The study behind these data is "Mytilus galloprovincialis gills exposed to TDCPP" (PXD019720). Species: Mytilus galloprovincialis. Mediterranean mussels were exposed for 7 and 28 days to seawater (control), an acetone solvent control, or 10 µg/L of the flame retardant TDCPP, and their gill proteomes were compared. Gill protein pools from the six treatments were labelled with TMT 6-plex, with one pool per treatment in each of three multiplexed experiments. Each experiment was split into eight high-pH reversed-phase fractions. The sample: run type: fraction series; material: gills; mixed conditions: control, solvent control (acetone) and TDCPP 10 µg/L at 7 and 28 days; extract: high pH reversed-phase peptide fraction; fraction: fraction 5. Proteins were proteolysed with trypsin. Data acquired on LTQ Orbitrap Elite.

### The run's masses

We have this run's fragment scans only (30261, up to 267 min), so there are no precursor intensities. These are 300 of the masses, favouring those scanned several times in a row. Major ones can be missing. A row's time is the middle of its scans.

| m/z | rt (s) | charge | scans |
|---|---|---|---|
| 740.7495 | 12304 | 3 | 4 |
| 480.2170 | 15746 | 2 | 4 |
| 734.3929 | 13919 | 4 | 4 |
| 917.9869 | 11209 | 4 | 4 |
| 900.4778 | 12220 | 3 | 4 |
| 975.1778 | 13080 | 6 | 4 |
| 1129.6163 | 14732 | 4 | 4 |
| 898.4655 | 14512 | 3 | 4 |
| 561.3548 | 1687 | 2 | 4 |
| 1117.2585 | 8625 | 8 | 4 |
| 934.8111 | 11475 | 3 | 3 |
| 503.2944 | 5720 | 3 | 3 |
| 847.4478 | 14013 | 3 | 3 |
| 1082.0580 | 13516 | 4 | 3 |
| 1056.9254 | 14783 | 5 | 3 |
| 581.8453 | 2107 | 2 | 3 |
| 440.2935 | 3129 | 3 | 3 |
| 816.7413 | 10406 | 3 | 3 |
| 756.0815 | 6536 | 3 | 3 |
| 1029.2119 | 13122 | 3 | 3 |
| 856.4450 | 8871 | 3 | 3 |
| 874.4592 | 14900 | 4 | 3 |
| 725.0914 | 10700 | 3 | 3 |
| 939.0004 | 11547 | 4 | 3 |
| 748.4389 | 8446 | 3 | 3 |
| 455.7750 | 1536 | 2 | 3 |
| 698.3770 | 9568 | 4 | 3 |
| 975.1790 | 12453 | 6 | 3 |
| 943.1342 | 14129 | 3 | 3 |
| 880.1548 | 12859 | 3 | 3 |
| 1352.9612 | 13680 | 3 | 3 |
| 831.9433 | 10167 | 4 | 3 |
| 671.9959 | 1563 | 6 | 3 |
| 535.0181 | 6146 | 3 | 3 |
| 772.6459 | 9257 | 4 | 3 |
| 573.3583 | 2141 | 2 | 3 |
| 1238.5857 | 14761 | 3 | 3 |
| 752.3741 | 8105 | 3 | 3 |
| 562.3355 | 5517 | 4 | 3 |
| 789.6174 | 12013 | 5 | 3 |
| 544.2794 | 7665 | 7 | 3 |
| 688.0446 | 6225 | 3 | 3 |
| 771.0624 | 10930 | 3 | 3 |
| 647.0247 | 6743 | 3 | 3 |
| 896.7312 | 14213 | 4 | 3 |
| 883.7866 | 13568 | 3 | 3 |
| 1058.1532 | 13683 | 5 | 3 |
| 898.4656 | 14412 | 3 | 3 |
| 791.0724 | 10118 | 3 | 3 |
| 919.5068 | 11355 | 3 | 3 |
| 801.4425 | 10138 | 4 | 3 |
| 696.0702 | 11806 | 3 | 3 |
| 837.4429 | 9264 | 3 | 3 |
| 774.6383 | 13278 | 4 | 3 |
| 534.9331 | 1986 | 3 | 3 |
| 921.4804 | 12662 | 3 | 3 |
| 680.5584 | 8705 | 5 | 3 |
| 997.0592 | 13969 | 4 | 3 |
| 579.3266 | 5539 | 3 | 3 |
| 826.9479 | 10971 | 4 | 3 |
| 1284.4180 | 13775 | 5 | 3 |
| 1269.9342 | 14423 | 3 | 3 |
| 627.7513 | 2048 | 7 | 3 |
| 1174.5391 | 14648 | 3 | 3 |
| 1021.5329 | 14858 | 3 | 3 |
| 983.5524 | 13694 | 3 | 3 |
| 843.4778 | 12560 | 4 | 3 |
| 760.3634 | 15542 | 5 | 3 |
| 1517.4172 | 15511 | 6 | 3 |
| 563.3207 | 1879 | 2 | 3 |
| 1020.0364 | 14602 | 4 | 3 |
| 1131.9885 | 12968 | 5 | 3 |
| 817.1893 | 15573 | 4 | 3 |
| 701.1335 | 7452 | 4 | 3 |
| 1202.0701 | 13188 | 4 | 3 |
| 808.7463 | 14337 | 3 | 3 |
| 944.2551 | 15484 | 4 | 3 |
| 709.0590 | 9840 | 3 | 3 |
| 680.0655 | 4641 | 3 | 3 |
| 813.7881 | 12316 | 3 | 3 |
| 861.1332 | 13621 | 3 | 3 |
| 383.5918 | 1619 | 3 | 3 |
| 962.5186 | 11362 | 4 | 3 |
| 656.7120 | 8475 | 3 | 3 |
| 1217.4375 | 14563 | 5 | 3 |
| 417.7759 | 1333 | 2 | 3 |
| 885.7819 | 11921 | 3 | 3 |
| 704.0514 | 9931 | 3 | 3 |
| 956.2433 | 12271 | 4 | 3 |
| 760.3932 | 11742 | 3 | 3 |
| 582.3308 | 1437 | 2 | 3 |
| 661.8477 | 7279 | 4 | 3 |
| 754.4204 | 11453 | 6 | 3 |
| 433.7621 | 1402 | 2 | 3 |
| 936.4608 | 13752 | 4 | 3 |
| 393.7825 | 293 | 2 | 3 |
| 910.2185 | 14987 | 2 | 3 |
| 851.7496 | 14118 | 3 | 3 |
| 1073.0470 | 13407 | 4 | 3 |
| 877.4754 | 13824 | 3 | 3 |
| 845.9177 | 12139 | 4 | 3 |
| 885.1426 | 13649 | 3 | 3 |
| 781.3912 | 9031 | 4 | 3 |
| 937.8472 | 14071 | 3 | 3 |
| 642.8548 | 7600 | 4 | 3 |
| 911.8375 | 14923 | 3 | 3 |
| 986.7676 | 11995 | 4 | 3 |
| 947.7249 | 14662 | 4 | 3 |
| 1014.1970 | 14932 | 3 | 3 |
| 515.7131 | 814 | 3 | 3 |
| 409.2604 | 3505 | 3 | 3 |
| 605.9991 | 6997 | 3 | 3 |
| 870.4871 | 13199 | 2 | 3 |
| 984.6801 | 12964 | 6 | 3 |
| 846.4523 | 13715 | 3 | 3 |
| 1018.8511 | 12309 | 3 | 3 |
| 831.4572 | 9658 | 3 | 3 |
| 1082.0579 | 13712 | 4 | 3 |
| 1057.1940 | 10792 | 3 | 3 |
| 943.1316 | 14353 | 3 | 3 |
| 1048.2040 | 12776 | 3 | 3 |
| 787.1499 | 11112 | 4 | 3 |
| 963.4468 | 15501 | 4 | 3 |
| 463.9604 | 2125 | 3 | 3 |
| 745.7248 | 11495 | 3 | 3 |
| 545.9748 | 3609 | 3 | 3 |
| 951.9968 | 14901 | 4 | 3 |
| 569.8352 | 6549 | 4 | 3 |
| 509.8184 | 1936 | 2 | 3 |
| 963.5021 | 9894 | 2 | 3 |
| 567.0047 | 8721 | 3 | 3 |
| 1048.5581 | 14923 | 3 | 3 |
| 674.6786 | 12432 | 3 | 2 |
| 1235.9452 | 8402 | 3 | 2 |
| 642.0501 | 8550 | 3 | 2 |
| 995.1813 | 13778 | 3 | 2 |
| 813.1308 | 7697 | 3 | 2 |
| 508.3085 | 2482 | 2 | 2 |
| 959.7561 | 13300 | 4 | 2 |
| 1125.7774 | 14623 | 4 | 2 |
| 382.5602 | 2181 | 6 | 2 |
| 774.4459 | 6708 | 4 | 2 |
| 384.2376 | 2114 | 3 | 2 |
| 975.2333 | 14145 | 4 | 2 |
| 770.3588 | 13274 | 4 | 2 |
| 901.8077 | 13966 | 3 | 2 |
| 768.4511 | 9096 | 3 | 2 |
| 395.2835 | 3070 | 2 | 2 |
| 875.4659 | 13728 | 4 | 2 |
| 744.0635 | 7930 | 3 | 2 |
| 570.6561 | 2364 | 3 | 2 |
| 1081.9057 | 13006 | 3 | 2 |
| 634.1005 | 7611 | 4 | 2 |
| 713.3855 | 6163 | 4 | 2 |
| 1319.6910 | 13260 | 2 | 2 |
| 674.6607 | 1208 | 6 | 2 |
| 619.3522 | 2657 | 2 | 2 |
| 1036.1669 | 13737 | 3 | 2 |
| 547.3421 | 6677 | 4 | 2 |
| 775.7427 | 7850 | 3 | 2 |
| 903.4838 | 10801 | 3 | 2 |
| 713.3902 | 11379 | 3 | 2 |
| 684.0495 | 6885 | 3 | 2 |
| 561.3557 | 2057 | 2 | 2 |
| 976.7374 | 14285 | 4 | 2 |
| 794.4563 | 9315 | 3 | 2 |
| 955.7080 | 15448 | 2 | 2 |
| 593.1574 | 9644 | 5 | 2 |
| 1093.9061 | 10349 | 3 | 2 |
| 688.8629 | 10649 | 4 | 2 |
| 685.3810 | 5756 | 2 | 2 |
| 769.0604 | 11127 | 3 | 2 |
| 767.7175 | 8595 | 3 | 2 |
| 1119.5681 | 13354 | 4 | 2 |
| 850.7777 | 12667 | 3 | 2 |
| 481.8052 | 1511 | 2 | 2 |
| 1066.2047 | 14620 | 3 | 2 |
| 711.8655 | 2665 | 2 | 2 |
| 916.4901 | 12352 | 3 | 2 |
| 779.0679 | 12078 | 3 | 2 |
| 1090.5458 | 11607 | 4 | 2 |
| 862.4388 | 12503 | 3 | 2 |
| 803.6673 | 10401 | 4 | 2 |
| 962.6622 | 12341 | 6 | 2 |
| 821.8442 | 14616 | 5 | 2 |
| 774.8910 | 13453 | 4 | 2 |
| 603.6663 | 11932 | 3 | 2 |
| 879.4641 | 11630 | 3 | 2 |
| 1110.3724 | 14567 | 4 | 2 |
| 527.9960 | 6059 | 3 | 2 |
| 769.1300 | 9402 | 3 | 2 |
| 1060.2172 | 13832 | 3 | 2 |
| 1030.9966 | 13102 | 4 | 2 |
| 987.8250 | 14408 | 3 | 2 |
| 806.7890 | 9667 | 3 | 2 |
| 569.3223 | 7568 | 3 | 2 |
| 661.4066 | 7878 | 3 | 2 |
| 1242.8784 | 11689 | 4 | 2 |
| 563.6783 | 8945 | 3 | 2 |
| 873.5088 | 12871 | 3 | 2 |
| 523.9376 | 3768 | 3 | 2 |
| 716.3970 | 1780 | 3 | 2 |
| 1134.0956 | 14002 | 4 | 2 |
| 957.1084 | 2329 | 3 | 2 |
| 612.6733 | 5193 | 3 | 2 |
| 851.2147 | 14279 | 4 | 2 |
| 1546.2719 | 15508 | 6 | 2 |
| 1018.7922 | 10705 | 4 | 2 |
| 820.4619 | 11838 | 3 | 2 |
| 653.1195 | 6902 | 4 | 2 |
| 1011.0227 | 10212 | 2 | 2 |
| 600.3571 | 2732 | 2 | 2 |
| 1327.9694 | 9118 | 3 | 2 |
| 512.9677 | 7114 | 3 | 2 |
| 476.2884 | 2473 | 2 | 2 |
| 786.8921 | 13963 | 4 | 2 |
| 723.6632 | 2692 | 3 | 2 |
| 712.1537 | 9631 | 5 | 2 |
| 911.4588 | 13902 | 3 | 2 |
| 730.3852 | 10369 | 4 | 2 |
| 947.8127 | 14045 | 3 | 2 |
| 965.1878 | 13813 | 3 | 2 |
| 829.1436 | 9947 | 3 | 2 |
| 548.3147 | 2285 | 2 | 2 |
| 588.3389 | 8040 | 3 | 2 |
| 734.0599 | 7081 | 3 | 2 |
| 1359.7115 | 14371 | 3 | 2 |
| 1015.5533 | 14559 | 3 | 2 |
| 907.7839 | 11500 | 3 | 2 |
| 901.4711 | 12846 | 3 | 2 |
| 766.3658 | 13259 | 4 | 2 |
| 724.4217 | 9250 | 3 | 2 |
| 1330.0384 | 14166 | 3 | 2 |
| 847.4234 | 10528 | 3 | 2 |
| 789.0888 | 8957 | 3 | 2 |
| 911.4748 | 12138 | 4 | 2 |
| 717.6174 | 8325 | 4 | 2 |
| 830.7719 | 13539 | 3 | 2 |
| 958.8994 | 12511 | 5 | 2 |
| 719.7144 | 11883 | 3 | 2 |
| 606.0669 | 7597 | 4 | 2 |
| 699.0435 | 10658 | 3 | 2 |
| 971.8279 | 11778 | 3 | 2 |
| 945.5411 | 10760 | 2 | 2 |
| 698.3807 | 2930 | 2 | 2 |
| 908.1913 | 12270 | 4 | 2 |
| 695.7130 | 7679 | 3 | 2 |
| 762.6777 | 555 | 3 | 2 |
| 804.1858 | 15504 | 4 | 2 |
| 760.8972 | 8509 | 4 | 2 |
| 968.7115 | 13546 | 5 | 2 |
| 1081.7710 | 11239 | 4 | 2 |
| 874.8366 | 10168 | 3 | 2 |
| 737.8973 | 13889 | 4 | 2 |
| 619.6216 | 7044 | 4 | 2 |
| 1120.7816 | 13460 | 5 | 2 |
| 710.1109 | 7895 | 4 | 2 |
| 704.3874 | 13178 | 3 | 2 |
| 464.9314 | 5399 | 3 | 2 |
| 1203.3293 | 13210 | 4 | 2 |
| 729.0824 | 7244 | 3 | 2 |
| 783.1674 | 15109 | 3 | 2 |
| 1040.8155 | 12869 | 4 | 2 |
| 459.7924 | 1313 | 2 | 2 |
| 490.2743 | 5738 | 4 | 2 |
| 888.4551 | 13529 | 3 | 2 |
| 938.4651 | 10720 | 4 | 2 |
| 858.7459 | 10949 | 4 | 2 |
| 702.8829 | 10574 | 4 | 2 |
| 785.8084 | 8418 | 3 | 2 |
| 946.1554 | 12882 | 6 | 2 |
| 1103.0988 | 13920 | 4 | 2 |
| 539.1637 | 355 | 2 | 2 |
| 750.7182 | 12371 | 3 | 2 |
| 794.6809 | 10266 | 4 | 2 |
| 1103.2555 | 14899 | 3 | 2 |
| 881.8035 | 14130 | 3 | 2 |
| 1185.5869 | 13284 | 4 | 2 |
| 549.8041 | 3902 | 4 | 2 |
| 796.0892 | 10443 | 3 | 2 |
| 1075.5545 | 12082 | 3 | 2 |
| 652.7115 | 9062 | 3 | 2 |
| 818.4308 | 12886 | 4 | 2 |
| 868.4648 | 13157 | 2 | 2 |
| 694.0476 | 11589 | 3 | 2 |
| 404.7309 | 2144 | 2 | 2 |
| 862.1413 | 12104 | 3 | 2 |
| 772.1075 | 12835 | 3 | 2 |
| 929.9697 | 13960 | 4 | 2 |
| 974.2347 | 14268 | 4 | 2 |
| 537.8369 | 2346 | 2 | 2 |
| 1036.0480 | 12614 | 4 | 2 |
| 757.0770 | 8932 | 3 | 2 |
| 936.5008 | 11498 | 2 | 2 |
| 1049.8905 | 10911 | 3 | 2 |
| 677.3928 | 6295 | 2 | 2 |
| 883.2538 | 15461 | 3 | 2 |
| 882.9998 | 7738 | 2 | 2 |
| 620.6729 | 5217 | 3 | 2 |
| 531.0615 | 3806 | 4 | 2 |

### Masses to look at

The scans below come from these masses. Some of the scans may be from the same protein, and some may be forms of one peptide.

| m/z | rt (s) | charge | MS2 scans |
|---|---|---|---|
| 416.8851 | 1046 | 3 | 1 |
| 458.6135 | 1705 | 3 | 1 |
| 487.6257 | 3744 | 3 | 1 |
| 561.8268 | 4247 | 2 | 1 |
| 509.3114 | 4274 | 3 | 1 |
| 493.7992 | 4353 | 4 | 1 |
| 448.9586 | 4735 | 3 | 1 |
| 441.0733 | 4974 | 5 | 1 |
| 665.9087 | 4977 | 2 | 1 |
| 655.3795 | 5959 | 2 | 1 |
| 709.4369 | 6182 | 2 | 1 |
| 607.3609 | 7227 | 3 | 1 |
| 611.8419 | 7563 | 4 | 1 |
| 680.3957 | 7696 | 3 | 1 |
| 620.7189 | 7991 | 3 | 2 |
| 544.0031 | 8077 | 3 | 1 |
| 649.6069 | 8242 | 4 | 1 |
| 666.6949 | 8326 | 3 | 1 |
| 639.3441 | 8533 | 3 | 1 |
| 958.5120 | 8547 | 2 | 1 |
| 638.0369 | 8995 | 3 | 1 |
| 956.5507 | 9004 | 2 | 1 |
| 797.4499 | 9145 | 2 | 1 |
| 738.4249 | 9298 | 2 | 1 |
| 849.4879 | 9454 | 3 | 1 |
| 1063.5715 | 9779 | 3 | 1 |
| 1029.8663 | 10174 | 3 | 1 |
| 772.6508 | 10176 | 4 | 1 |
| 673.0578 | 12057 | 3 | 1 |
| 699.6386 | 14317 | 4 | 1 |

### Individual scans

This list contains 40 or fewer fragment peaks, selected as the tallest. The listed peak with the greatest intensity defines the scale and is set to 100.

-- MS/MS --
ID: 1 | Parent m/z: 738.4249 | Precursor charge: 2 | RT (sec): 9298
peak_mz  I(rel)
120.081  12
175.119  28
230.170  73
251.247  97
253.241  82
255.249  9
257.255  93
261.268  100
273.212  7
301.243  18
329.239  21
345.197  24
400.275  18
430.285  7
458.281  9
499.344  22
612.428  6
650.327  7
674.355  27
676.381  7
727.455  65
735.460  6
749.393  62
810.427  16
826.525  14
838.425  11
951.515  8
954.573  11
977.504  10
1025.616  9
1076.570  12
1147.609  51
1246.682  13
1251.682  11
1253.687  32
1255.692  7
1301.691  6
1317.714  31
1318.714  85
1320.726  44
Peptide: [+229.1629]-VAVLDVQAFER (confidence 0.99)
From: cAMP-dependent protein kinase type II regulatory subunit (MGAL_10B090959, A0A8B6DC74)
Fragment matches: 120.081 = imm F; 175.119 = y1+; 230.170 = intact tag; 301.243 = a1+; 329.239 = b1+; 400.275 = b2+; 499.344 = b3+; 612.428 = b4+; 650.327 = y5+; 727.455 = b5+; 749.393 = y6+; 826.525 = b6+; 954.573 = b7+; 977.504 = y8+; 1025.616 = b8+; 1076.570 = y9+; 1147.609 = y10+

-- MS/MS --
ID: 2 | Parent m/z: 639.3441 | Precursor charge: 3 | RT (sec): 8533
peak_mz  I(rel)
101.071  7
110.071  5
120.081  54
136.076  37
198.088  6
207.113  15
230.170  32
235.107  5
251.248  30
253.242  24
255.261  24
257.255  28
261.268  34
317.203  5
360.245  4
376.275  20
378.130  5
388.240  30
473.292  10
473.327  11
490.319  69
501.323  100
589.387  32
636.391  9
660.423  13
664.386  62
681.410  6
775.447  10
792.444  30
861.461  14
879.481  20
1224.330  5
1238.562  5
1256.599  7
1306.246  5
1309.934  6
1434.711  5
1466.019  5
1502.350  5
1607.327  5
Peptide: [+229.1629]-SALYQSFDDAVNK[+229.1629] (confidence 0.99)
From: Dolichyl-diphosphooligosaccharide--protein glycosyltransferase subunit 1 (MGAL_10B066712, A0A8B6DCU4)
Fragment matches: 101.071 = imm Q; 120.081 = imm F; 136.076 = imm Y; 207.113 = int. SF-CO; 230.170 = intact tag; 235.107 = int. SF; 317.203 = b1+; 360.245 = a2+; 376.275 = y1+; 378.130 = int. FDD; 388.240 = b2+; 473.292 = y2-NH3+; 473.327 = a3+; 490.319 = y2+; 501.323 = b3+; 589.387 = y3+; 636.391 = a4+; 660.423 = y4+; 664.386 = b4+; 775.447 = y5+; 792.444 = b5+; 861.461 = b6-H2O+; 879.481 = b6+; 1256.599 = b9+

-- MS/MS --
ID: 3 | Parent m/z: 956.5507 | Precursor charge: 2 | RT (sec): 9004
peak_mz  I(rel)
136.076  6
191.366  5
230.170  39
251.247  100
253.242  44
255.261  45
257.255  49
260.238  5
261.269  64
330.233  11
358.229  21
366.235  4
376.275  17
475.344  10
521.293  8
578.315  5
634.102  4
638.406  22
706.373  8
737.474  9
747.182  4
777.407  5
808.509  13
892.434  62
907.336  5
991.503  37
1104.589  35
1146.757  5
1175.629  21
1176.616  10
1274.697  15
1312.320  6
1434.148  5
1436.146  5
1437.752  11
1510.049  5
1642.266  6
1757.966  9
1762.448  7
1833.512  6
Peptide: [+229.1629]-QYGQADVLAVYVK[+229.1629] (confidence 0.99)
From: Uncharacterized protein (MGAL_10B057428, A0A8B6DPA5)
Fragment matches: 136.076 = imm Y; 230.170 = intact tag; 330.233 = a1+; 358.229 = b1+; 376.275 = y1+; 475.344 = y2+; 521.293 = b2+; 578.315 = b3+; 638.406 = y3+; 706.373 = b4+; 737.474 = y4+; 777.407 = b5+; 808.509 = y5+; 892.434 = b6+; 991.503 = b7+; 1104.589 = b8+; 1175.629 = b9+; 1274.697 = b10+; 1437.752 = b11+

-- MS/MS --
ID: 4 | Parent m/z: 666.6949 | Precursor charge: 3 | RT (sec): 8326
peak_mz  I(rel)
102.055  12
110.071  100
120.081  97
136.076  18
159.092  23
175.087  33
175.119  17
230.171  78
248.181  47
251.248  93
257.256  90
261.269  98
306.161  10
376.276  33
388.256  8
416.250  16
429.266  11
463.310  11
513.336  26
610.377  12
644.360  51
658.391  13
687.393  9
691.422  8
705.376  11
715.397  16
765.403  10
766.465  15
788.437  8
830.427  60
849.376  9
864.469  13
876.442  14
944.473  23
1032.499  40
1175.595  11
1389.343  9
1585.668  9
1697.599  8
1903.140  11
Peptide: [+229.1629]-AQFEGNNEIGVFSK[+229.1629] (confidence 0.99)
From: Eukaryotic translation initiation factor 6 (EIF6, A0A8B6BM32)
Fragment matches: 102.055 = imm E; 120.081 = imm F; 230.171 = intact tag; 376.276 = y1+; 429.266 = b2+; 463.310 = y2+; 610.377 = y3+; 705.376 = b4+; 766.465 = y5+; 876.442 = b6+

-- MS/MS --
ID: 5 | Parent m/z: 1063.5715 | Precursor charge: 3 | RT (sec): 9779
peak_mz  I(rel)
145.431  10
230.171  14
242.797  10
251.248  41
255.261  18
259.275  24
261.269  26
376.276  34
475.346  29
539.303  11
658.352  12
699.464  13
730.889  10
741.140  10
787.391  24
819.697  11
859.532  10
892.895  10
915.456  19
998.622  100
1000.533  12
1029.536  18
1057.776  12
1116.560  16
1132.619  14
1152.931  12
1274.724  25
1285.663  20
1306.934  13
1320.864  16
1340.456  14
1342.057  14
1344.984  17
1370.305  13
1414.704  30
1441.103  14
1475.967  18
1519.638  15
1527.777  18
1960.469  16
Peptide: unassigned

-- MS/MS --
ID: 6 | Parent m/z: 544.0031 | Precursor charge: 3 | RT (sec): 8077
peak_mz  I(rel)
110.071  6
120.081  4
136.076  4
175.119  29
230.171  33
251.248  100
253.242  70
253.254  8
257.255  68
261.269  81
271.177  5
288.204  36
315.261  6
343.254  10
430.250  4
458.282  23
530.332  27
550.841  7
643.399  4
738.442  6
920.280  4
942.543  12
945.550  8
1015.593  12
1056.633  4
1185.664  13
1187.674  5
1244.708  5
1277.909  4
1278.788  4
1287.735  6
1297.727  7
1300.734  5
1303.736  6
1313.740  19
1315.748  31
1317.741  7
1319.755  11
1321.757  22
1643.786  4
Peptide: [+229.1629]-LDLGK[+229.1629]DLEIR (confidence 0.99)
From: Heat shock protein 90 (hsp90-2, C0Z203)
Fragment matches: 175.119 = y1+; 230.171 = intact tag; 271.177 = y2-NH3+; 288.204 = y2+; 315.261 = a1+; 343.254 = b1+; 458.282 = b2+; 530.332 = y4+; 550.841 = b6++; 643.399 = int. DLGK[+229.1629]

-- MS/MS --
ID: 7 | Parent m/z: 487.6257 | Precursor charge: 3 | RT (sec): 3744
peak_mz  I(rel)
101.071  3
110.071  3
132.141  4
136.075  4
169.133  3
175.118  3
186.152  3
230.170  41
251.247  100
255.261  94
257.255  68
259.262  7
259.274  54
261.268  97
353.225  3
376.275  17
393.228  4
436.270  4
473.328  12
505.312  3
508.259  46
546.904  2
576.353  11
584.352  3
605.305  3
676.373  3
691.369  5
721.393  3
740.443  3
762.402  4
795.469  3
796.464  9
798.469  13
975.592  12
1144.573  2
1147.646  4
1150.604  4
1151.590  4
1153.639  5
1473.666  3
Peptide: [+229.1629]-YDPVRQPK[+229.1629] (confidence 0.65)
From: ADP-ribosylation factor 1 (MGAL_10B027384, A0A8B6D0Q7), if the peptide is right
Fragment matches: 101.071 = imm Q; 136.075 = imm Y; 230.170 = intact tag; 376.275 = y1+; 393.228 = b1+; 473.328 = y2+; 508.259 = b2+; 584.352 = y3-NH3+; 605.305 = b3+

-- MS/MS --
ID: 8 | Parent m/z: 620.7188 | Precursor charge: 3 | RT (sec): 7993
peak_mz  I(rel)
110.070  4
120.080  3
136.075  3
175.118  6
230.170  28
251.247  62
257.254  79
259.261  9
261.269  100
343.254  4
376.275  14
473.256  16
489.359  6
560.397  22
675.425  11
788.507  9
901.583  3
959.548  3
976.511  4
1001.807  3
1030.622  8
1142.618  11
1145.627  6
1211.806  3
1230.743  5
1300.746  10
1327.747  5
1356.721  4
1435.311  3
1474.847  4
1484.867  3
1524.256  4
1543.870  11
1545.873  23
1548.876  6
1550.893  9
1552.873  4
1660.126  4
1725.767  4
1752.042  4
Peptide: [+229.1629]-GADK[+229.1629]ELLDALK[+229.1629] (confidence 0.99)
From: Myosin I (MGAL_10B086780, A0A8B6BF42)
Fragment matches: 230.170 = intact tag; 376.275 = y1+; 473.256 = b3+; 489.359 = y2+; 560.397 = y3+; 675.425 = y4+; 788.507 = y5+; 901.583 = y6+; 959.548 = b5+; 1030.622 = y7+; 1300.746 = b8+; 1484.867 = b10+

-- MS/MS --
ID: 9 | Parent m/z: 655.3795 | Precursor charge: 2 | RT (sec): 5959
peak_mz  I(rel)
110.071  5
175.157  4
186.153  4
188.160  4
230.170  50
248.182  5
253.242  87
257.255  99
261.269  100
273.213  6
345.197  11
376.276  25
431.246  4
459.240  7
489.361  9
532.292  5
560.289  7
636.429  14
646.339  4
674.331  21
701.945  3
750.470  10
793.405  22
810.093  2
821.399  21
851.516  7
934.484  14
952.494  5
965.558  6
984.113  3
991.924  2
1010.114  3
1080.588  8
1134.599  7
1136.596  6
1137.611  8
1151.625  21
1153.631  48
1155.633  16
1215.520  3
Peptide: [+229.1629]-DNTNFLK[+229.1629] (confidence 0.99)
From: Protein sleepless (MGAL_10B075248, A0A8B6EIQ6)
Fragment matches: 230.170 = intact tag; 345.197 = b1+; 376.276 = y1+; 431.246 = a2+; 459.240 = b2+; 489.361 = y2+; 532.292 = a3+; 560.289 = b3+; 636.429 = y3+; 646.339 = a4+; 674.331 = b4+; 750.470 = y4+; 793.405 = a5+; 821.399 = b5+; 851.516 = y5+; 934.484 = b6+; 965.558 = y6+

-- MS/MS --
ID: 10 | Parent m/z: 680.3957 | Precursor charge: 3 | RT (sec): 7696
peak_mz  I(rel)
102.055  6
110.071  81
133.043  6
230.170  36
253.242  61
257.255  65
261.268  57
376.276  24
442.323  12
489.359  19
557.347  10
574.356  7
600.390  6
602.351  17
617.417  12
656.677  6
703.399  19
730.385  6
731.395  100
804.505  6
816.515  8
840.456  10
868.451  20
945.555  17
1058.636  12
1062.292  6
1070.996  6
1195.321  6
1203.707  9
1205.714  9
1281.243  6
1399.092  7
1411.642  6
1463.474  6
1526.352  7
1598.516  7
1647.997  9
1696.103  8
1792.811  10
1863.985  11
Peptide: [+229.1629]-VLC[+57.0215]EHILEAQQLK[+229.1629] (confidence 0.99)
From: PH domain-containing protein (MGAL_10B043892, A0A8B6EVN7)
Fragment matches: 102.055 = imm E; 110.071 = imm H; 133.043 = imm C(cam); 230.170 = intact tag; 376.276 = y1+; 442.323 = b2+; 489.359 = y2+; 574.356 = a3+; 600.390 = y3-NH3+; 602.351 = b3+; 617.417 = y3+; 703.399 = a4+; 731.395 = b4+; 816.515 = y5+; 840.456 = a5+; 868.451 = b5+; 945.555 = y6+; 1058.636 = y7+

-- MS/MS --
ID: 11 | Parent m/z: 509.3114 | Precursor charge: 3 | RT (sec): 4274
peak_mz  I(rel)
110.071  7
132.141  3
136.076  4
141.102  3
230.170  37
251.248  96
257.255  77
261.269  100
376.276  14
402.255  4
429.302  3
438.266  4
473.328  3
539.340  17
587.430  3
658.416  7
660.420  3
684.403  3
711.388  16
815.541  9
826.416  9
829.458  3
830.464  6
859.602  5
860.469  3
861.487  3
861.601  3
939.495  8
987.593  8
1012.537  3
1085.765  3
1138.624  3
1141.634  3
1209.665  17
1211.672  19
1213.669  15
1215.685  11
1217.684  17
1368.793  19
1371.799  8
Peptide: [+229.1629]-K[+229.1629]IDGDYK[+229.1629] (confidence 0.99)
From: Dolichyl-diphosphooligosaccharide--protein glycosyltransferase subunit 1 (MGAL_10B066712, A0A8B6DCU4)
Fragment matches: 136.076 = imm Y; 230.170 = intact tag; 376.276 = y1+; 539.340 = y2+; 587.430 = b1+; 711.388 = y4+; 815.541 = b3+; 826.416 = y5+; 939.495 = y6+; 987.593 = b5+

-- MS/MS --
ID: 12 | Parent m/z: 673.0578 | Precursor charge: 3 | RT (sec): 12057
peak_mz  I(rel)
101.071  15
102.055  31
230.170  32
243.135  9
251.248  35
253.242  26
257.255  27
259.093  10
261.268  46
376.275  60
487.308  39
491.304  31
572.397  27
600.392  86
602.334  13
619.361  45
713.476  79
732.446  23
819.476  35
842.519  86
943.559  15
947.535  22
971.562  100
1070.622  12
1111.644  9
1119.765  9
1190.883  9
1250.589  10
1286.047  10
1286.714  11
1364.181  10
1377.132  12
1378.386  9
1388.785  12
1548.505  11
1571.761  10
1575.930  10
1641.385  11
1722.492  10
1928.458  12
Peptide: [+229.1629]-VASILEEVQSLQDK[+229.1629] (confidence 0.99)
From: Dolichyl-diphosphooligosaccharide--protein glycosyltransferase subunit 1 (MGAL_10B066712, A0A8B6DCU4)
Fragment matches: 101.071 = imm Q; 102.055 = imm E; 230.170 = intact tag; 243.135 = int. LE; 259.093 = int. EE; 376.275 = y1+; 487.308 = b3+; 491.304 = y2+; 572.397 = a4+; 600.392 = b4+; 602.334 = y3-NH3+; 619.361 = y3+; 713.476 = b5+; 732.446 = y4+; 819.476 = y5+; 842.519 = b6+; 947.535 = y6+; 971.562 = b7+; 1070.622 = b8+

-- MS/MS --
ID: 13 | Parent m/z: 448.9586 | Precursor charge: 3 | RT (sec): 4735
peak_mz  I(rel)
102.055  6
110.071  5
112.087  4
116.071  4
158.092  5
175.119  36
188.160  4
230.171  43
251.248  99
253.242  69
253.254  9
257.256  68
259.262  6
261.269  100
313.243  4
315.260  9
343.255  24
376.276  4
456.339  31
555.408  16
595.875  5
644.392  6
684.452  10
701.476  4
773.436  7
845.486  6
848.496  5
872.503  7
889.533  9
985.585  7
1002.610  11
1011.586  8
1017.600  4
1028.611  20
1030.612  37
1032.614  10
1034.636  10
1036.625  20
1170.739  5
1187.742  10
Peptide: [+229.1629]-LLVEK[+229.1629]ER (confidence 0.95)
From: Heat shock protein 90 (hsp90-2, C0Z203)
Fragment matches: 102.055 = imm E; 112.087 = imm R-NH3; 158.092 = y1-NH3+; 175.119 = y1+; 230.171 = intact tag; 315.260 = a1+; 343.255 = b1+; 456.339 = b2+; 555.408 = b3+; 644.392 = y3-NH3+; 684.452 = b4+; 773.436 = y4-NH3+; 872.503 = y5-NH3+; 889.533 = y5+; 985.585 = y6-NH3+; 1002.610 = y6+

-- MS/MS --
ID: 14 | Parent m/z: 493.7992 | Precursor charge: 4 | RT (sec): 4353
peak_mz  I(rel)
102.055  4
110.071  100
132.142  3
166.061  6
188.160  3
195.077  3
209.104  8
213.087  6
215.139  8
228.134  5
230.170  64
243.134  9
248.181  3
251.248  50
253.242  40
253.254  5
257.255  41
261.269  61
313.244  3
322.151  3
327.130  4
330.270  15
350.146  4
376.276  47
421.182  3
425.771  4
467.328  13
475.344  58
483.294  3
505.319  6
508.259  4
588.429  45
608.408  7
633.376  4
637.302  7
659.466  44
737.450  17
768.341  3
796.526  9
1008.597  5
Peptide: [+229.1629]-KHLEINPDHAIVK[+229.1629] (confidence 0.90) or K[+229.1629]HLEINPDHAIVK[+229.1629] (confidence 0.05)
The doubt is over which residue is modified.
From: Heat shock protein 90 (hsp90-2, C0Z203)
Fragment matches, assuming the first: 102.055 = imm E; 110.071 = imm H; 209.104 = int. HA; 213.087 = int. PD; 215.139 = int. LE-CO; 228.134 = int. IN; 230.170 = intact tag; 243.134 = int. LE; 327.130 = int. NPD; 330.270 = a1+; 350.146 = int. PDH; 376.276 = y1+; 421.182 = int. PDHA; 425.771 = b5++; 467.328 = a2+; 475.344 = y2+; 588.429 = y3+; 608.408 = b3+; 659.466 = y4+; 737.450 = b4+; 796.526 = y5+; 1008.597 = y7+

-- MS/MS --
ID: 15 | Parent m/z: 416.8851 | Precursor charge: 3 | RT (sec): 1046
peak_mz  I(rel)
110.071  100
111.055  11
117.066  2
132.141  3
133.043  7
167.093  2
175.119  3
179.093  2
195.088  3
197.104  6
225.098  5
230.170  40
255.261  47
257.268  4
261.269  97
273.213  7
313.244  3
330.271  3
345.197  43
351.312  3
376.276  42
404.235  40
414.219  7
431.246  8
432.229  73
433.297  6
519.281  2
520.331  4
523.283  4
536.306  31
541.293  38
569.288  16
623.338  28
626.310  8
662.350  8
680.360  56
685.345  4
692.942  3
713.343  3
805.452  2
Peptide: [+229.1629]-DSHGSC[+57.0215]K[+229.1629] (confidence 0.99)
From: phospholipase A2 (AM593_07149, A0A3L5TWH9)
Fragment matches: 110.071 = imm H; 133.043 = imm C(cam); 167.093 = int. HG-CO; 195.088 = int. HG; 197.104 = int. SH-CO; 225.098 = int. SH; 230.170 = intact tag; 345.197 = b1+; 376.276 = y1+; 404.235 = a2+; 414.219 = b2-H2O+; 432.229 = b2+; 519.281 = y2-NH3+; 536.306 = y2+; 541.293 = a3+; 569.288 = b3+; 623.338 = y3+; 626.310 = b4+; 662.350 = y4-H2O+; 680.360 = y4+; 685.345 = a5+; 713.343 = b5+

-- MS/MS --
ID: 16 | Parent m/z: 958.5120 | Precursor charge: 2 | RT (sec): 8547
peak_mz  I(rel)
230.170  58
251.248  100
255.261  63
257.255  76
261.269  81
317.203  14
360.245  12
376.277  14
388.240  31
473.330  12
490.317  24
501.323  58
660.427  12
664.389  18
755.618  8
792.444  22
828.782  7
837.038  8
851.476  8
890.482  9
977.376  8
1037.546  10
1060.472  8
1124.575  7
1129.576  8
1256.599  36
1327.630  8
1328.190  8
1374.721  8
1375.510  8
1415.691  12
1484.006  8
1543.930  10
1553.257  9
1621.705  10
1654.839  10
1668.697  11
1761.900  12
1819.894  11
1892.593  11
The same neutral mass as scan 2, at another charge and at about the same time. Recurring here: scan 2's b2+, b3+, b4+, b5+, b9+, y1+, y2+ and y4+.
Peptide: [+229.1629]-SALYQSFDDAVNK[+229.1629] (confidence 0.99)
From: Dolichyl-diphosphooligosaccharide--protein glycosyltransferase subunit 1 (MGAL_10B066712, A0A8B6DCU4)
Fragment matches: 230.170 = intact tag; 317.203 = b1+; 360.245 = a2+; 376.277 = y1+; 388.240 = b2+; 473.330 = a3+; 490.317 = y2+; 501.323 = b3+; 660.427 = y4+; 664.389 = b4+; 792.444 = b5+; 890.482 = y6+; 1037.546 = y7+; 1124.575 = y8+; 1256.599 = b9+; 1327.630 = b10+; 1415.691 = y10+

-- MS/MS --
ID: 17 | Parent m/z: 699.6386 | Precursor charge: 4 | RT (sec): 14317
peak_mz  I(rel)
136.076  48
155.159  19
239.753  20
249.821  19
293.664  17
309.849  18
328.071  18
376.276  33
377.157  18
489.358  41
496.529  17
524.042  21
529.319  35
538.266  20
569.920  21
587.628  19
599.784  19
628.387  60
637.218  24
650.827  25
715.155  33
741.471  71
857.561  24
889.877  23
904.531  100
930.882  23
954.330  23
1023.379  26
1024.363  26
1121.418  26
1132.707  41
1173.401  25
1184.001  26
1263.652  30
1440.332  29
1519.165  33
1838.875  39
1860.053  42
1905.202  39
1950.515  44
Peptide: [+229.1629]-GLEVIYMIDPIDEYAVQQLK[+229.1629] (confidence 0.90)
From: Heat shock protein 90 (hsp90-2, C0Z203)
Fragment matches: 136.076 = imm Y; 376.276 = y1+; 489.358 = y2+; 529.319 = b3+; 628.387 = b4+; 741.471 = b5+; 904.531 = b6+

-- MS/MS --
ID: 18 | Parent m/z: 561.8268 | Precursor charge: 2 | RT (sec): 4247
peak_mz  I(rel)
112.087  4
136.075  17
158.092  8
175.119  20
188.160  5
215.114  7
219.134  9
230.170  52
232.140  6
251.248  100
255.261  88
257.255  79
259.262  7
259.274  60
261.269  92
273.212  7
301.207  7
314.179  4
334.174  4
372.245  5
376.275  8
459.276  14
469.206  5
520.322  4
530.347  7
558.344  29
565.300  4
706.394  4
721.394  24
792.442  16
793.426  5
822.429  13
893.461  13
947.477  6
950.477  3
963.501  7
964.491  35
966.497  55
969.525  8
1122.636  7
Peptide: [+229.1629]-AASVYAVGR (confidence 0.99)
From: cAMP-dependent protein kinase type II regulatory subunit (MGAL_10B090959, A0A8B6DC74)
Fragment matches: 112.087 = imm R-NH3; 136.075 = imm Y; 158.092 = y1-NH3+; 175.119 = y1+; 215.114 = y2-NH3+; 230.170 = intact tag; 232.140 = y2+; 273.212 = a1+; 301.207 = b1+; 314.179 = y3-NH3+; 372.245 = b2+; 459.276 = b3+; 530.347 = a4+; 558.344 = b4+; 792.442 = b6+

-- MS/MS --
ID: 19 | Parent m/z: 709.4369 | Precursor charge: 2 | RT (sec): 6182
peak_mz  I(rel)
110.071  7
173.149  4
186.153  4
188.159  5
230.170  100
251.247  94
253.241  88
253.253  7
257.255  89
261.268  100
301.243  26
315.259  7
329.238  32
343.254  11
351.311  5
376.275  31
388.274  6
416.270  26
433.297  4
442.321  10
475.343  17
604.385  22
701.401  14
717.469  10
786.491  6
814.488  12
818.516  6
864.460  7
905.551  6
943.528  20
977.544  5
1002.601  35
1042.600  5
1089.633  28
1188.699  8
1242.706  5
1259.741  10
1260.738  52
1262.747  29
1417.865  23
Peptide: [+229.1629]-VSPSTIEVK[+229.1629] (confidence 0.99)
From: Protein disulfide isomerase family A, member 5 (MGAL_10B065086, A0A8B6DHP6)
Fragment matches: 230.170 = intact tag; 301.243 = a1+; 329.238 = b1+; 376.275 = y1+; 388.274 = a2+; 416.270 = b2+; 475.343 = y2+; 604.385 = y3+; 701.401 = b5+; 717.469 = y4+; 786.491 = a6+; 814.488 = b6+; 818.516 = y5+; 905.551 = y6+; 943.528 = b7+; 1002.601 = y7+; 1042.600 = b8+; 1089.633 = y8+; 1417.865 = p+

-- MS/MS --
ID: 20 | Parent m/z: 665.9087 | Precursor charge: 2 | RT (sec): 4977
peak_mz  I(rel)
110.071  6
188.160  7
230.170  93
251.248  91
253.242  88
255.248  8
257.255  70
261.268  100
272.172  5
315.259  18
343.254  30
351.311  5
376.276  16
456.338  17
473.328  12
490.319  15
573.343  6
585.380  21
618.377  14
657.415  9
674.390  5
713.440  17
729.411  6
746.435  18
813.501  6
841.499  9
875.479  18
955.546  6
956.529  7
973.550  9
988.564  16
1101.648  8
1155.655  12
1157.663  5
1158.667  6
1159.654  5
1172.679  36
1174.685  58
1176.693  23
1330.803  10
Peptide: [+229.1629]-LLEQQNK[+229.1629] (confidence 0.99)
From: MADS-box transcription enhancer factor 2A (MGAL_10B044649, A0A8B6FEN9)
Fragment matches: 230.170 = intact tag; 315.259 = a1+; 343.254 = b1+; 376.276 = y1+; 456.338 = b2+; 490.319 = y2+; 585.380 = b3+; 618.377 = y3+; 713.440 = b4+; 729.411 = y4-NH3+; 746.435 = y4+; 813.501 = a5+; 841.499 = b5+; 875.479 = y5+; 955.546 = b6+; 988.564 = y6+; 1330.803 = p+

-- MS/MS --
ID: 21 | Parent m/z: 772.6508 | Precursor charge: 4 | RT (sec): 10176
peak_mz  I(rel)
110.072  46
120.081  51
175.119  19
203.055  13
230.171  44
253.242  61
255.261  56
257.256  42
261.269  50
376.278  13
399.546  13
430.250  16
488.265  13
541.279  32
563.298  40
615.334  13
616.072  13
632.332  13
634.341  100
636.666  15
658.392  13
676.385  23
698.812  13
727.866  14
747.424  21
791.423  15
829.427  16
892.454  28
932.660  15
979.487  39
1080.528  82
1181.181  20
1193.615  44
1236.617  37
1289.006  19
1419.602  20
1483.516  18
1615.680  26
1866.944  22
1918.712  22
Peptide: [+229.1629]-EAFGLFDK[+229.1629]DNNGQITSSELGTVMR (confidence 0.90)
From: EF-hand domain-containing protein (MGAL_10B084321, A0A8B6H0L0)
Fragment matches: 120.081 = imm F; 175.119 = y1+; 230.171 = intact tag; 430.250 = b2+; 488.265 = y4-H2O+; 563.298 = y5+; 634.341 = b4+; 676.385 = y6+; 747.424 = b5+; 892.454 = y8+; 979.487 = y9+; 1080.528 = y10+; 1193.615 = y11+

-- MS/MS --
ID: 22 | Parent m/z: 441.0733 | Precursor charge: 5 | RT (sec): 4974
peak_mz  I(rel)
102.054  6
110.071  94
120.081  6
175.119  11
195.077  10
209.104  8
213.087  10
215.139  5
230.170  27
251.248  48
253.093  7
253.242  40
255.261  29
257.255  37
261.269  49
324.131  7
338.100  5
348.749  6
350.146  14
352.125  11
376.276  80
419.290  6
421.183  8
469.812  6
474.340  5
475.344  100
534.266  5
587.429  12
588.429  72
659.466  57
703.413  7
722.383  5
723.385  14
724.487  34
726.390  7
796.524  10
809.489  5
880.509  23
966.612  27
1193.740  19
Relative to scan 14, this peptide measures about 229.16 Da heavier. Recurring here: that scan's y1+, y2+, y3+, y4+ and y5+. Shifted by that mass: scan 14's b4+ to 966.612.
Peptide: [+229.1629]-K[+229.1629]HLEINPDHAIVK[+229.1629] (confidence 0.99)
From: Heat shock protein 90 (hsp90-2, C0Z203)
Fragment matches: 102.054 = imm E; 110.071 = imm H; 209.104 = int. HA; 213.087 = int. PD; 230.170 = intact tag; 253.093 = int. DH; 324.131 = int. DHA; 350.146 = int. PDH; 376.276 = y1+; 419.290 = b3++; 421.183 = int. PDHA; 475.344 = y2+; 534.266 = int. PDHAI; 587.429 = b1+; 588.429 = y3+; 659.466 = y4+; 703.413 = b8++; 724.487 = b2+; 796.524 = y5+; 966.612 = b4+; 1193.740 = b6+

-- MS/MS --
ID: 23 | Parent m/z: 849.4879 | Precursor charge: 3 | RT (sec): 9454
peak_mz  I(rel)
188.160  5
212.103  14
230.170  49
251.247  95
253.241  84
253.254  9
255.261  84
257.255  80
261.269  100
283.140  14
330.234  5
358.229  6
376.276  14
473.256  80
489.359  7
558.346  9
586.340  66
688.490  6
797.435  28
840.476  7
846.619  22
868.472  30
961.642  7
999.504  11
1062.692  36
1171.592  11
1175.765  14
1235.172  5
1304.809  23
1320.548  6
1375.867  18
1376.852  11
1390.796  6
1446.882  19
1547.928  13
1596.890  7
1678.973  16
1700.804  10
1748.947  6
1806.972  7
Peptide: [+229.1629]-QDLPNAMTAAEITDK[+229.1629]LK[+229.1629] (confidence 0.99)
From: ADP-ribosylation factor 1 (MGAL_10B027384, A0A8B6D0Q7)
Fragment matches: 212.103 = int. PN; 230.170 = intact tag; 283.140 = int. PNA; 330.234 = a1+; 358.229 = b1+; 376.276 = y1+; 473.256 = b2+; 489.359 = y2+; 558.346 = a3+; 586.340 = b3+; 797.435 = b5+; 840.476 = a6+; 846.619 = y3+; 868.472 = b6+; 961.642 = y4+; 999.504 = b7+; 1062.692 = y5+; 1171.592 = b9+; 1175.765 = y6+; 1304.809 = y7+; 1375.867 = y8+; 1446.882 = y9+; 1547.928 = y10+; 1678.973 = y11+; 1700.804 = b14+

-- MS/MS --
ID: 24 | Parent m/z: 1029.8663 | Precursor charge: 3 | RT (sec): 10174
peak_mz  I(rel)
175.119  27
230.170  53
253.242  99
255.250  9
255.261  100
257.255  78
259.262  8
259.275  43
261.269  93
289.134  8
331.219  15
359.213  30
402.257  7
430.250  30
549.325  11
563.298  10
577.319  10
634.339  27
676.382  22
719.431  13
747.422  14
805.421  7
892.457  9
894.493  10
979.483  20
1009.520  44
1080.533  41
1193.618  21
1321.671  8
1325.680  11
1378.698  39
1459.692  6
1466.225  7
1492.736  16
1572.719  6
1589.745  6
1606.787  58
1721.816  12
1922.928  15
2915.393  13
The same neutral mass as scan 21, at another charge and at about the same time. The peaks in common include that scan's b5+, y1+, y5+, y6+, y8+, y9+, y10+ and y11+.
Peptide: [+229.1629]-EAFGLFDK[+229.1629]DNNGQITSSELGTVMR (confidence 0.99)
From: EF-hand domain-containing protein (MGAL_10B084321, A0A8B6H0L0)
Fragment matches: 175.119 = y1+; 230.170 = intact tag; 289.134 = y2-NH3+; 331.219 = a1+; 359.213 = b1+; 402.257 = a2+; 430.250 = b2+; 549.325 = a3+; 563.298 = y5+; 577.319 = b3+; 634.339 = b4+; 676.382 = y6+; 719.431 = a5+; 747.422 = b5+; 805.421 = y7+; 892.457 = y8+; 894.493 = b6+; 979.483 = y9+; 1009.520 = b7+; 1080.533 = y10+; 1193.618 = y11+; 1321.671 = y12+; 1378.698 = y13+; 1492.736 = y14+; 1589.745 = y15-NH3+; 1606.787 = y15+; 1721.816 = y16+

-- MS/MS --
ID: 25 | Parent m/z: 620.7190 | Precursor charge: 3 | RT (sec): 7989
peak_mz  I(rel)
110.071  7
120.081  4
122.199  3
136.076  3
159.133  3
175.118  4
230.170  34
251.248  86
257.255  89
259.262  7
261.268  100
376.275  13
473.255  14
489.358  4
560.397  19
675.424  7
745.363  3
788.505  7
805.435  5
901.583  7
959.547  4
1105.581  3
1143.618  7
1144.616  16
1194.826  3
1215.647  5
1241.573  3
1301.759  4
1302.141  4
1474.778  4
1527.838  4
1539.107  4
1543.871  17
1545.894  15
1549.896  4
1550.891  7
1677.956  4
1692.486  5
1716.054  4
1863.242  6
The same precursor as scan 8 and at about the same time. The peaks in common include scan 8's b3+, b5+, y1+, y2+, y3+, y4+, y5+ and y6+.
Peptide: [+229.1629]-GADK[+229.1629]ELLDALK[+229.1629] (confidence 0.90)
From: Myosin I (MGAL_10B086780, A0A8B6BF42)
Fragment matches: 230.170 = intact tag; 376.275 = y1+; 473.255 = b3+; 489.358 = y2+; 560.397 = y3+; 675.424 = y4+; 788.505 = y5+; 901.583 = y6+; 959.547 = b5+

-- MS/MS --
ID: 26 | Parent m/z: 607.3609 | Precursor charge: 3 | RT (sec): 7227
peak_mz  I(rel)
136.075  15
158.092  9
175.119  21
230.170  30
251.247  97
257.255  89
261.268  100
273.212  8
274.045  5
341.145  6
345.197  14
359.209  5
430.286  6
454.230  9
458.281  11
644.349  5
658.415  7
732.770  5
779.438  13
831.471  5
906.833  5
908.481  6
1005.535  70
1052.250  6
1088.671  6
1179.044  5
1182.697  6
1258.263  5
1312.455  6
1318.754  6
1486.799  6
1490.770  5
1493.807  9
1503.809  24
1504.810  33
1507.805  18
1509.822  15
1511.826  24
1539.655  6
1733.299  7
Peptide: [+229.1629]-DLK[+229.1629]PENLLYTR (confidence 0.99)
From: non-specific serine/threonine protein kinase (MGAL_10B001081, A0A8B6HD03)
Fragment matches: 136.075 = imm Y; 158.092 = y1-NH3+; 175.119 = y1+; 230.170 = intact tag; 341.145 = int. PEN; 345.197 = b1+; 430.286 = a2+; 454.230 = int. PENL; 458.281 = b2+; 779.438 = y6+; 908.481 = y7+; 1005.535 = y8+

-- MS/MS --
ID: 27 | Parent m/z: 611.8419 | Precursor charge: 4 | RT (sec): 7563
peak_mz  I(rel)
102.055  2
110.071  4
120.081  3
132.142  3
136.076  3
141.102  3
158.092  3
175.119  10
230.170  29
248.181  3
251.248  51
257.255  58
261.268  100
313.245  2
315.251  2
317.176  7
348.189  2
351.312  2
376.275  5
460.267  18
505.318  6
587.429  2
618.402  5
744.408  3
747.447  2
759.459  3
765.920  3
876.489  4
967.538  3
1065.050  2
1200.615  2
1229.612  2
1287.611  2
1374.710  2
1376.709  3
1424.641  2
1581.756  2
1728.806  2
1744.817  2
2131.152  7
Peptide: [+229.1629]-K[+229.1629]IYFDEEK[+229.1629]EDWVR (confidence 0.90)
From: TIR domain-containing protein (MGAL_10B015396, A0A8B6CSD7)
Fragment matches: 102.055 = imm E; 120.081 = imm F; 136.076 = imm Y; 158.092 = y1-NH3+; 175.119 = y1+; 230.170 = intact tag; 460.267 = y3+; 587.429 = b1+; 1581.756 = y10+; 1744.817 = y11+

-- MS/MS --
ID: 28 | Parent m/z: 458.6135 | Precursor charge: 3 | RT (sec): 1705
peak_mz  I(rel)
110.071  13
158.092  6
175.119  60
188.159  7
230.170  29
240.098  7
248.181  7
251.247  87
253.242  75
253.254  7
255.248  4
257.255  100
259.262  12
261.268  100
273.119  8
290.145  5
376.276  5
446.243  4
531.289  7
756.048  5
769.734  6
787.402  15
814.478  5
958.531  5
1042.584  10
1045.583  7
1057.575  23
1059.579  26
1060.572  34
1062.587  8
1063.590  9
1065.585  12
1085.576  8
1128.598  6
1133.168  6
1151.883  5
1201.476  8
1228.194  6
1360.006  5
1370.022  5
Peptide: [+229.1629]-K[+229.1629]QQQIDR (confidence 0.85)
From: Myosin XV (MGAL_10B027698, A0A8B6FW72)
Fragment matches: 158.092 = y1-NH3+; 175.119 = y1+; 230.170 = intact tag; 273.119 = y2-NH3+; 290.145 = y2+; 531.289 = y4+; 787.402 = y6+

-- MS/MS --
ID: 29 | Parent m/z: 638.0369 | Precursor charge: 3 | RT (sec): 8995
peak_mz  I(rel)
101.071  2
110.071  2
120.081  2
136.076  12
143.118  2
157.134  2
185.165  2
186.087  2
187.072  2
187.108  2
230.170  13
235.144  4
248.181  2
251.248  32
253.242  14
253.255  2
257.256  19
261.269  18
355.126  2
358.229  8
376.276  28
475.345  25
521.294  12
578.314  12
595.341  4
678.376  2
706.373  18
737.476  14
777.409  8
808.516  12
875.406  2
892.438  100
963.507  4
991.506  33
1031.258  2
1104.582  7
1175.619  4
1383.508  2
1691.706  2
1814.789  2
Same neutral mass as scan 3, at another charge and at about the same time. The peaks in common include scan 3's b6+, b7+, b8+, b9+, y1+, y2+, y4+ and y5+.
Peptide: [+229.1629]-QYGQADVLAVYVK[+229.1629] (confidence 0.99)
From: Uncharacterized protein (MGAL_10B057428, A0A8B6DPA5)
Fragment matches: 101.071 = imm Q; 136.076 = imm Y; 186.087 = int. GQ; 187.072 = int. AD; 230.170 = intact tag; 358.229 = b1+; 376.276 = y1+; 475.345 = y2+; 521.294 = b2+; 578.314 = b3+; 678.376 = a4+; 706.373 = b4+; 737.476 = y4+; 777.409 = b5+; 808.516 = y5+; 875.406 = b6-NH3+; 892.438 = b6+; 963.507 = a7+; 991.506 = b7+; 1104.582 = b8+; 1175.619 = b9+

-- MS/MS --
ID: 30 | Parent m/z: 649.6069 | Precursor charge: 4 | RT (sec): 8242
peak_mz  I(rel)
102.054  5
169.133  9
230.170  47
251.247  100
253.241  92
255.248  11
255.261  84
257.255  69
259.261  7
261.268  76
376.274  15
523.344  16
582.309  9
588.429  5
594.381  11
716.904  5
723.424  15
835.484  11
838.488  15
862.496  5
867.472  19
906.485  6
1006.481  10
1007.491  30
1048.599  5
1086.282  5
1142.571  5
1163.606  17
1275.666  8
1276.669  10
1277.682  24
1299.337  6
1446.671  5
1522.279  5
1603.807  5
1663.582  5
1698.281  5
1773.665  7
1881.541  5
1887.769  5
Peptide: [+229.1629]-K[+229.1629]MENSDPVEDLREAFK[+229.1629] (confidence 0.90)
From: EF-hand domain-containing protein (MGAL_10B084321, A0A8B6H0L0)
Fragment matches: 102.054 = imm E; 230.170 = intact tag; 376.274 = y1+; 523.344 = y2+; 582.309 = b6++; 594.381 = y3+; 716.904 = y10++; 723.424 = y4+; 862.496 = y5-NH3+; 1048.599 = b5+; 1163.606 = b6+; 1603.807 = b10+

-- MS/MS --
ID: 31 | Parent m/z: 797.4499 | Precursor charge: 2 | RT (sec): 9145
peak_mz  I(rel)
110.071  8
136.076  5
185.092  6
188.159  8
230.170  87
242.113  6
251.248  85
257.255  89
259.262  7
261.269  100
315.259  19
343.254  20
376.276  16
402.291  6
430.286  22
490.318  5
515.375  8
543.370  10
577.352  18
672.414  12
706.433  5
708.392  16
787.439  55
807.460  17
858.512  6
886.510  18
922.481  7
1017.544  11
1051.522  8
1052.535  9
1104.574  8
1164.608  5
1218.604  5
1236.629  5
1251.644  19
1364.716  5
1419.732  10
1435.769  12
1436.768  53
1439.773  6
Peptide: [+229.1629]-LSIEDVMSNK[+229.1629] (confidence 0.99)
From: non-specific serine/threonine protein kinase (MGAL_10B001081, A0A8B6HD03)
Fragment matches: 230.170 = intact tag; 315.259 = a1+; 343.254 = b1+; 376.276 = y1+; 402.291 = a2+; 430.286 = b2+; 490.318 = y2+; 515.375 = a3+; 543.370 = b3+; 577.352 = y3+; 672.414 = b4+; 708.392 = y4+; 787.439 = b5+; 807.460 = y5+; 858.512 = a6+; 886.510 = b6+; 922.481 = y6+; 1017.544 = b7+; 1051.522 = y7+; 1104.574 = b8+; 1164.608 = y8+; 1251.644 = y9+

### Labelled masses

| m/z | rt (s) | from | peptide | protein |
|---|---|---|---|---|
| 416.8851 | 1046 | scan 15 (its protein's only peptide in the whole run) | [+229.1629]-DSHGSC[+57.0215]K[+229.1629] | phospholipase A2 (A0A3L5TWH9) (rests on one peptide) |
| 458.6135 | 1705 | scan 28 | [+229.1629]-K[+229.1629]QQQIDR | Myosin XV (A0A8B6FW72) |
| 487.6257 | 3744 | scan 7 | [+229.1629]-YDPVRQPK[+229.1629] (uncertain) | ADP-ribosylation factor 1 (A0A8B6D0Q7), if the peptide is right |
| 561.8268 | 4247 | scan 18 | [+229.1629]-AASVYAVGR | cAMP-dependent protein kinase type II regulatory subunit (A0A8B6DC74) |
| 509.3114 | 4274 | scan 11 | [+229.1629]-K[+229.1629]IDGDYK[+229.1629] | Dolichyl-diphosphooligosaccharide--protein glycosyltransferase subunit 1 (A0A8B6DCU4) |
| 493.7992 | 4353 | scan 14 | [+229.1629]-KHLEINPDHAIVK[+229.1629] (site uncertain) | hsp90-2 |
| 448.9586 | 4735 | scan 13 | [+229.1629]-LLVEK[+229.1629]ER | hsp90-2 |
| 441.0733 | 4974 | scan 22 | [+229.1629]-K[+229.1629]HLEINPDHAIVK[+229.1629] | hsp90-2 |
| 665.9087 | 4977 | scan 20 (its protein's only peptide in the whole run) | [+229.1629]-LLEQQNK[+229.1629] | MADS-box transcription enhancer factor 2A (A0A8B6FEN9) (rests on one peptide) |
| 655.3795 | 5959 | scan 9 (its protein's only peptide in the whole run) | [+229.1629]-DNTNFLK[+229.1629] | Protein sleepless (A0A8B6EIQ6) (rests on one peptide) |
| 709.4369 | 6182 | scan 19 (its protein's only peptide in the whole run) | [+229.1629]-VSPSTIEVK[+229.1629] | Protein disulfide isomerase family A, member 5 (A0A8B6DHP6) (rests on one peptide) |
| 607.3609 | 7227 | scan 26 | [+229.1629]-DLK[+229.1629]PENLLYTR | non-specific serine/threonine protein kinase (A0A8B6HD03) |
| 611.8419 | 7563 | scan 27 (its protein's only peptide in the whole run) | [+229.1629]-K[+229.1629]IYFDEEK[+229.1629]EDWVR | TIR domain-containing protein (A0A8B6CSD7) (rests on one peptide) |
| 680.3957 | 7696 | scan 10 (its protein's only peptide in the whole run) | [+229.1629]-VLC[+57.0215]EHILEAQQLK[+229.1629] | PH domain-containing protein (A0A8B6EVN7) (rests on one peptide) |
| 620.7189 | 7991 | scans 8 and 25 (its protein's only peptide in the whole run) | [+229.1629]-GADK[+229.1629]ELLDALK[+229.1629] | Myosin I (A0A8B6BF42) (rests on one peptide) |
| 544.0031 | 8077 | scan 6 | [+229.1629]-LDLGK[+229.1629]DLEIR | hsp90-2 |
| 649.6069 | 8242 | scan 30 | [+229.1629]-K[+229.1629]MENSDPVEDLREAFK[+229.1629] | EF-hand domain-containing protein (A0A8B6H0L0) |
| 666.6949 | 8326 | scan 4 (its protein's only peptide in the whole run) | [+229.1629]-AQFEGNNEIGVFSK[+229.1629] | EIF6 (rests on one peptide) |
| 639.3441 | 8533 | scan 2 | [+229.1629]-SALYQSFDDAVNK[+229.1629] | Dolichyl-diphosphooligosaccharide--protein glycosyltransferase subunit 1 (A0A8B6DCU4) |
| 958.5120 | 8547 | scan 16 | [+229.1629]-SALYQSFDDAVNK[+229.1629] | Dolichyl-diphosphooligosaccharide--protein glycosyltransferase subunit 1 (A0A8B6DCU4) |
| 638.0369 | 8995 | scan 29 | [+229.1629]-QYGQADVLAVYVK[+229.1629] | Uncharacterized protein (A0A8B6DPA5) |
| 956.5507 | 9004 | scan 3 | [+229.1629]-QYGQADVLAVYVK[+229.1629] | Uncharacterized protein (A0A8B6DPA5) |
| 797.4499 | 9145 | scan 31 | [+229.1629]-LSIEDVMSNK[+229.1629] | non-specific serine/threonine protein kinase (A0A8B6HD03) |
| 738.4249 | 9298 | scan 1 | [+229.1629]-VAVLDVQAFER | cAMP-dependent protein kinase type II regulatory subunit (A0A8B6DC74) |
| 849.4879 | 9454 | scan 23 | [+229.1629]-QDLPNAMTAAEITDK[+229.1629]LK[+229.1629] | ADP-ribosylation factor 1 (A0A8B6D0Q7) |
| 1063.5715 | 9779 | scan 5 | unknown | - |
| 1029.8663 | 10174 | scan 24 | [+229.1629]-EAFGLFDK[+229.1629]DNNGQITSSELGTVMR | EF-hand domain-containing protein (A0A8B6H0L0) |
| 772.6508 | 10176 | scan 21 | [+229.1629]-EAFGLFDK[+229.1629]DNNGQITSSELGTVMR | EF-hand domain-containing protein (A0A8B6H0L0) |
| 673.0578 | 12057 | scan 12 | [+229.1629]-VASILEEVQSLQDK[+229.1629] | Dolichyl-diphosphooligosaccharide--protein glycosyltransferase subunit 1 (A0A8B6DCU4) |
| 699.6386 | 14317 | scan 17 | [+229.1629]-GLEVIYMIDPIDEYAVQQLK[+229.1629] | hsp90-2 |

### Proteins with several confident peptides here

- Scans 1 and 18: 2 peptides of cAMP-dependent protein kinase type II regulatory subunit (MGAL_10B090959, A0A8B6DC74). These scans cover residues 330-338 and 341-351 of its 382 residues.
- Scans 2, 11, 12 and 16: 3 peptides of Dolichyl-diphosphooligosaccharide--protein glycosyltransferase subunit 1 (MGAL_10B066712, A0A8B6DCU4). These scans cover residues 171-184, 186-198 and 214-220 of its 303 residues.
- Scans 6, 13, 14, 17 and 22: 4 peptides of Heat shock protein 90 (hsp90-2, C0Z203). These scans cover residues 66-75, 217-223, 507-526 and 624-636 of its 722 residues.
- Scans 21, 24 and 30: 2 peptides of EF-hand domain-containing protein (MGAL_10B084321, A0A8B6H0L0). These scans cover residues 14-37 and 75-90 of its 150 residues.
- Scans 26 and 31: 2 peptides of non-specific serine/threonine protein kinase (MGAL_10B001081, A0A8B6HD03). These scans cover residues 145-155 and 274-283 of its 355 residues.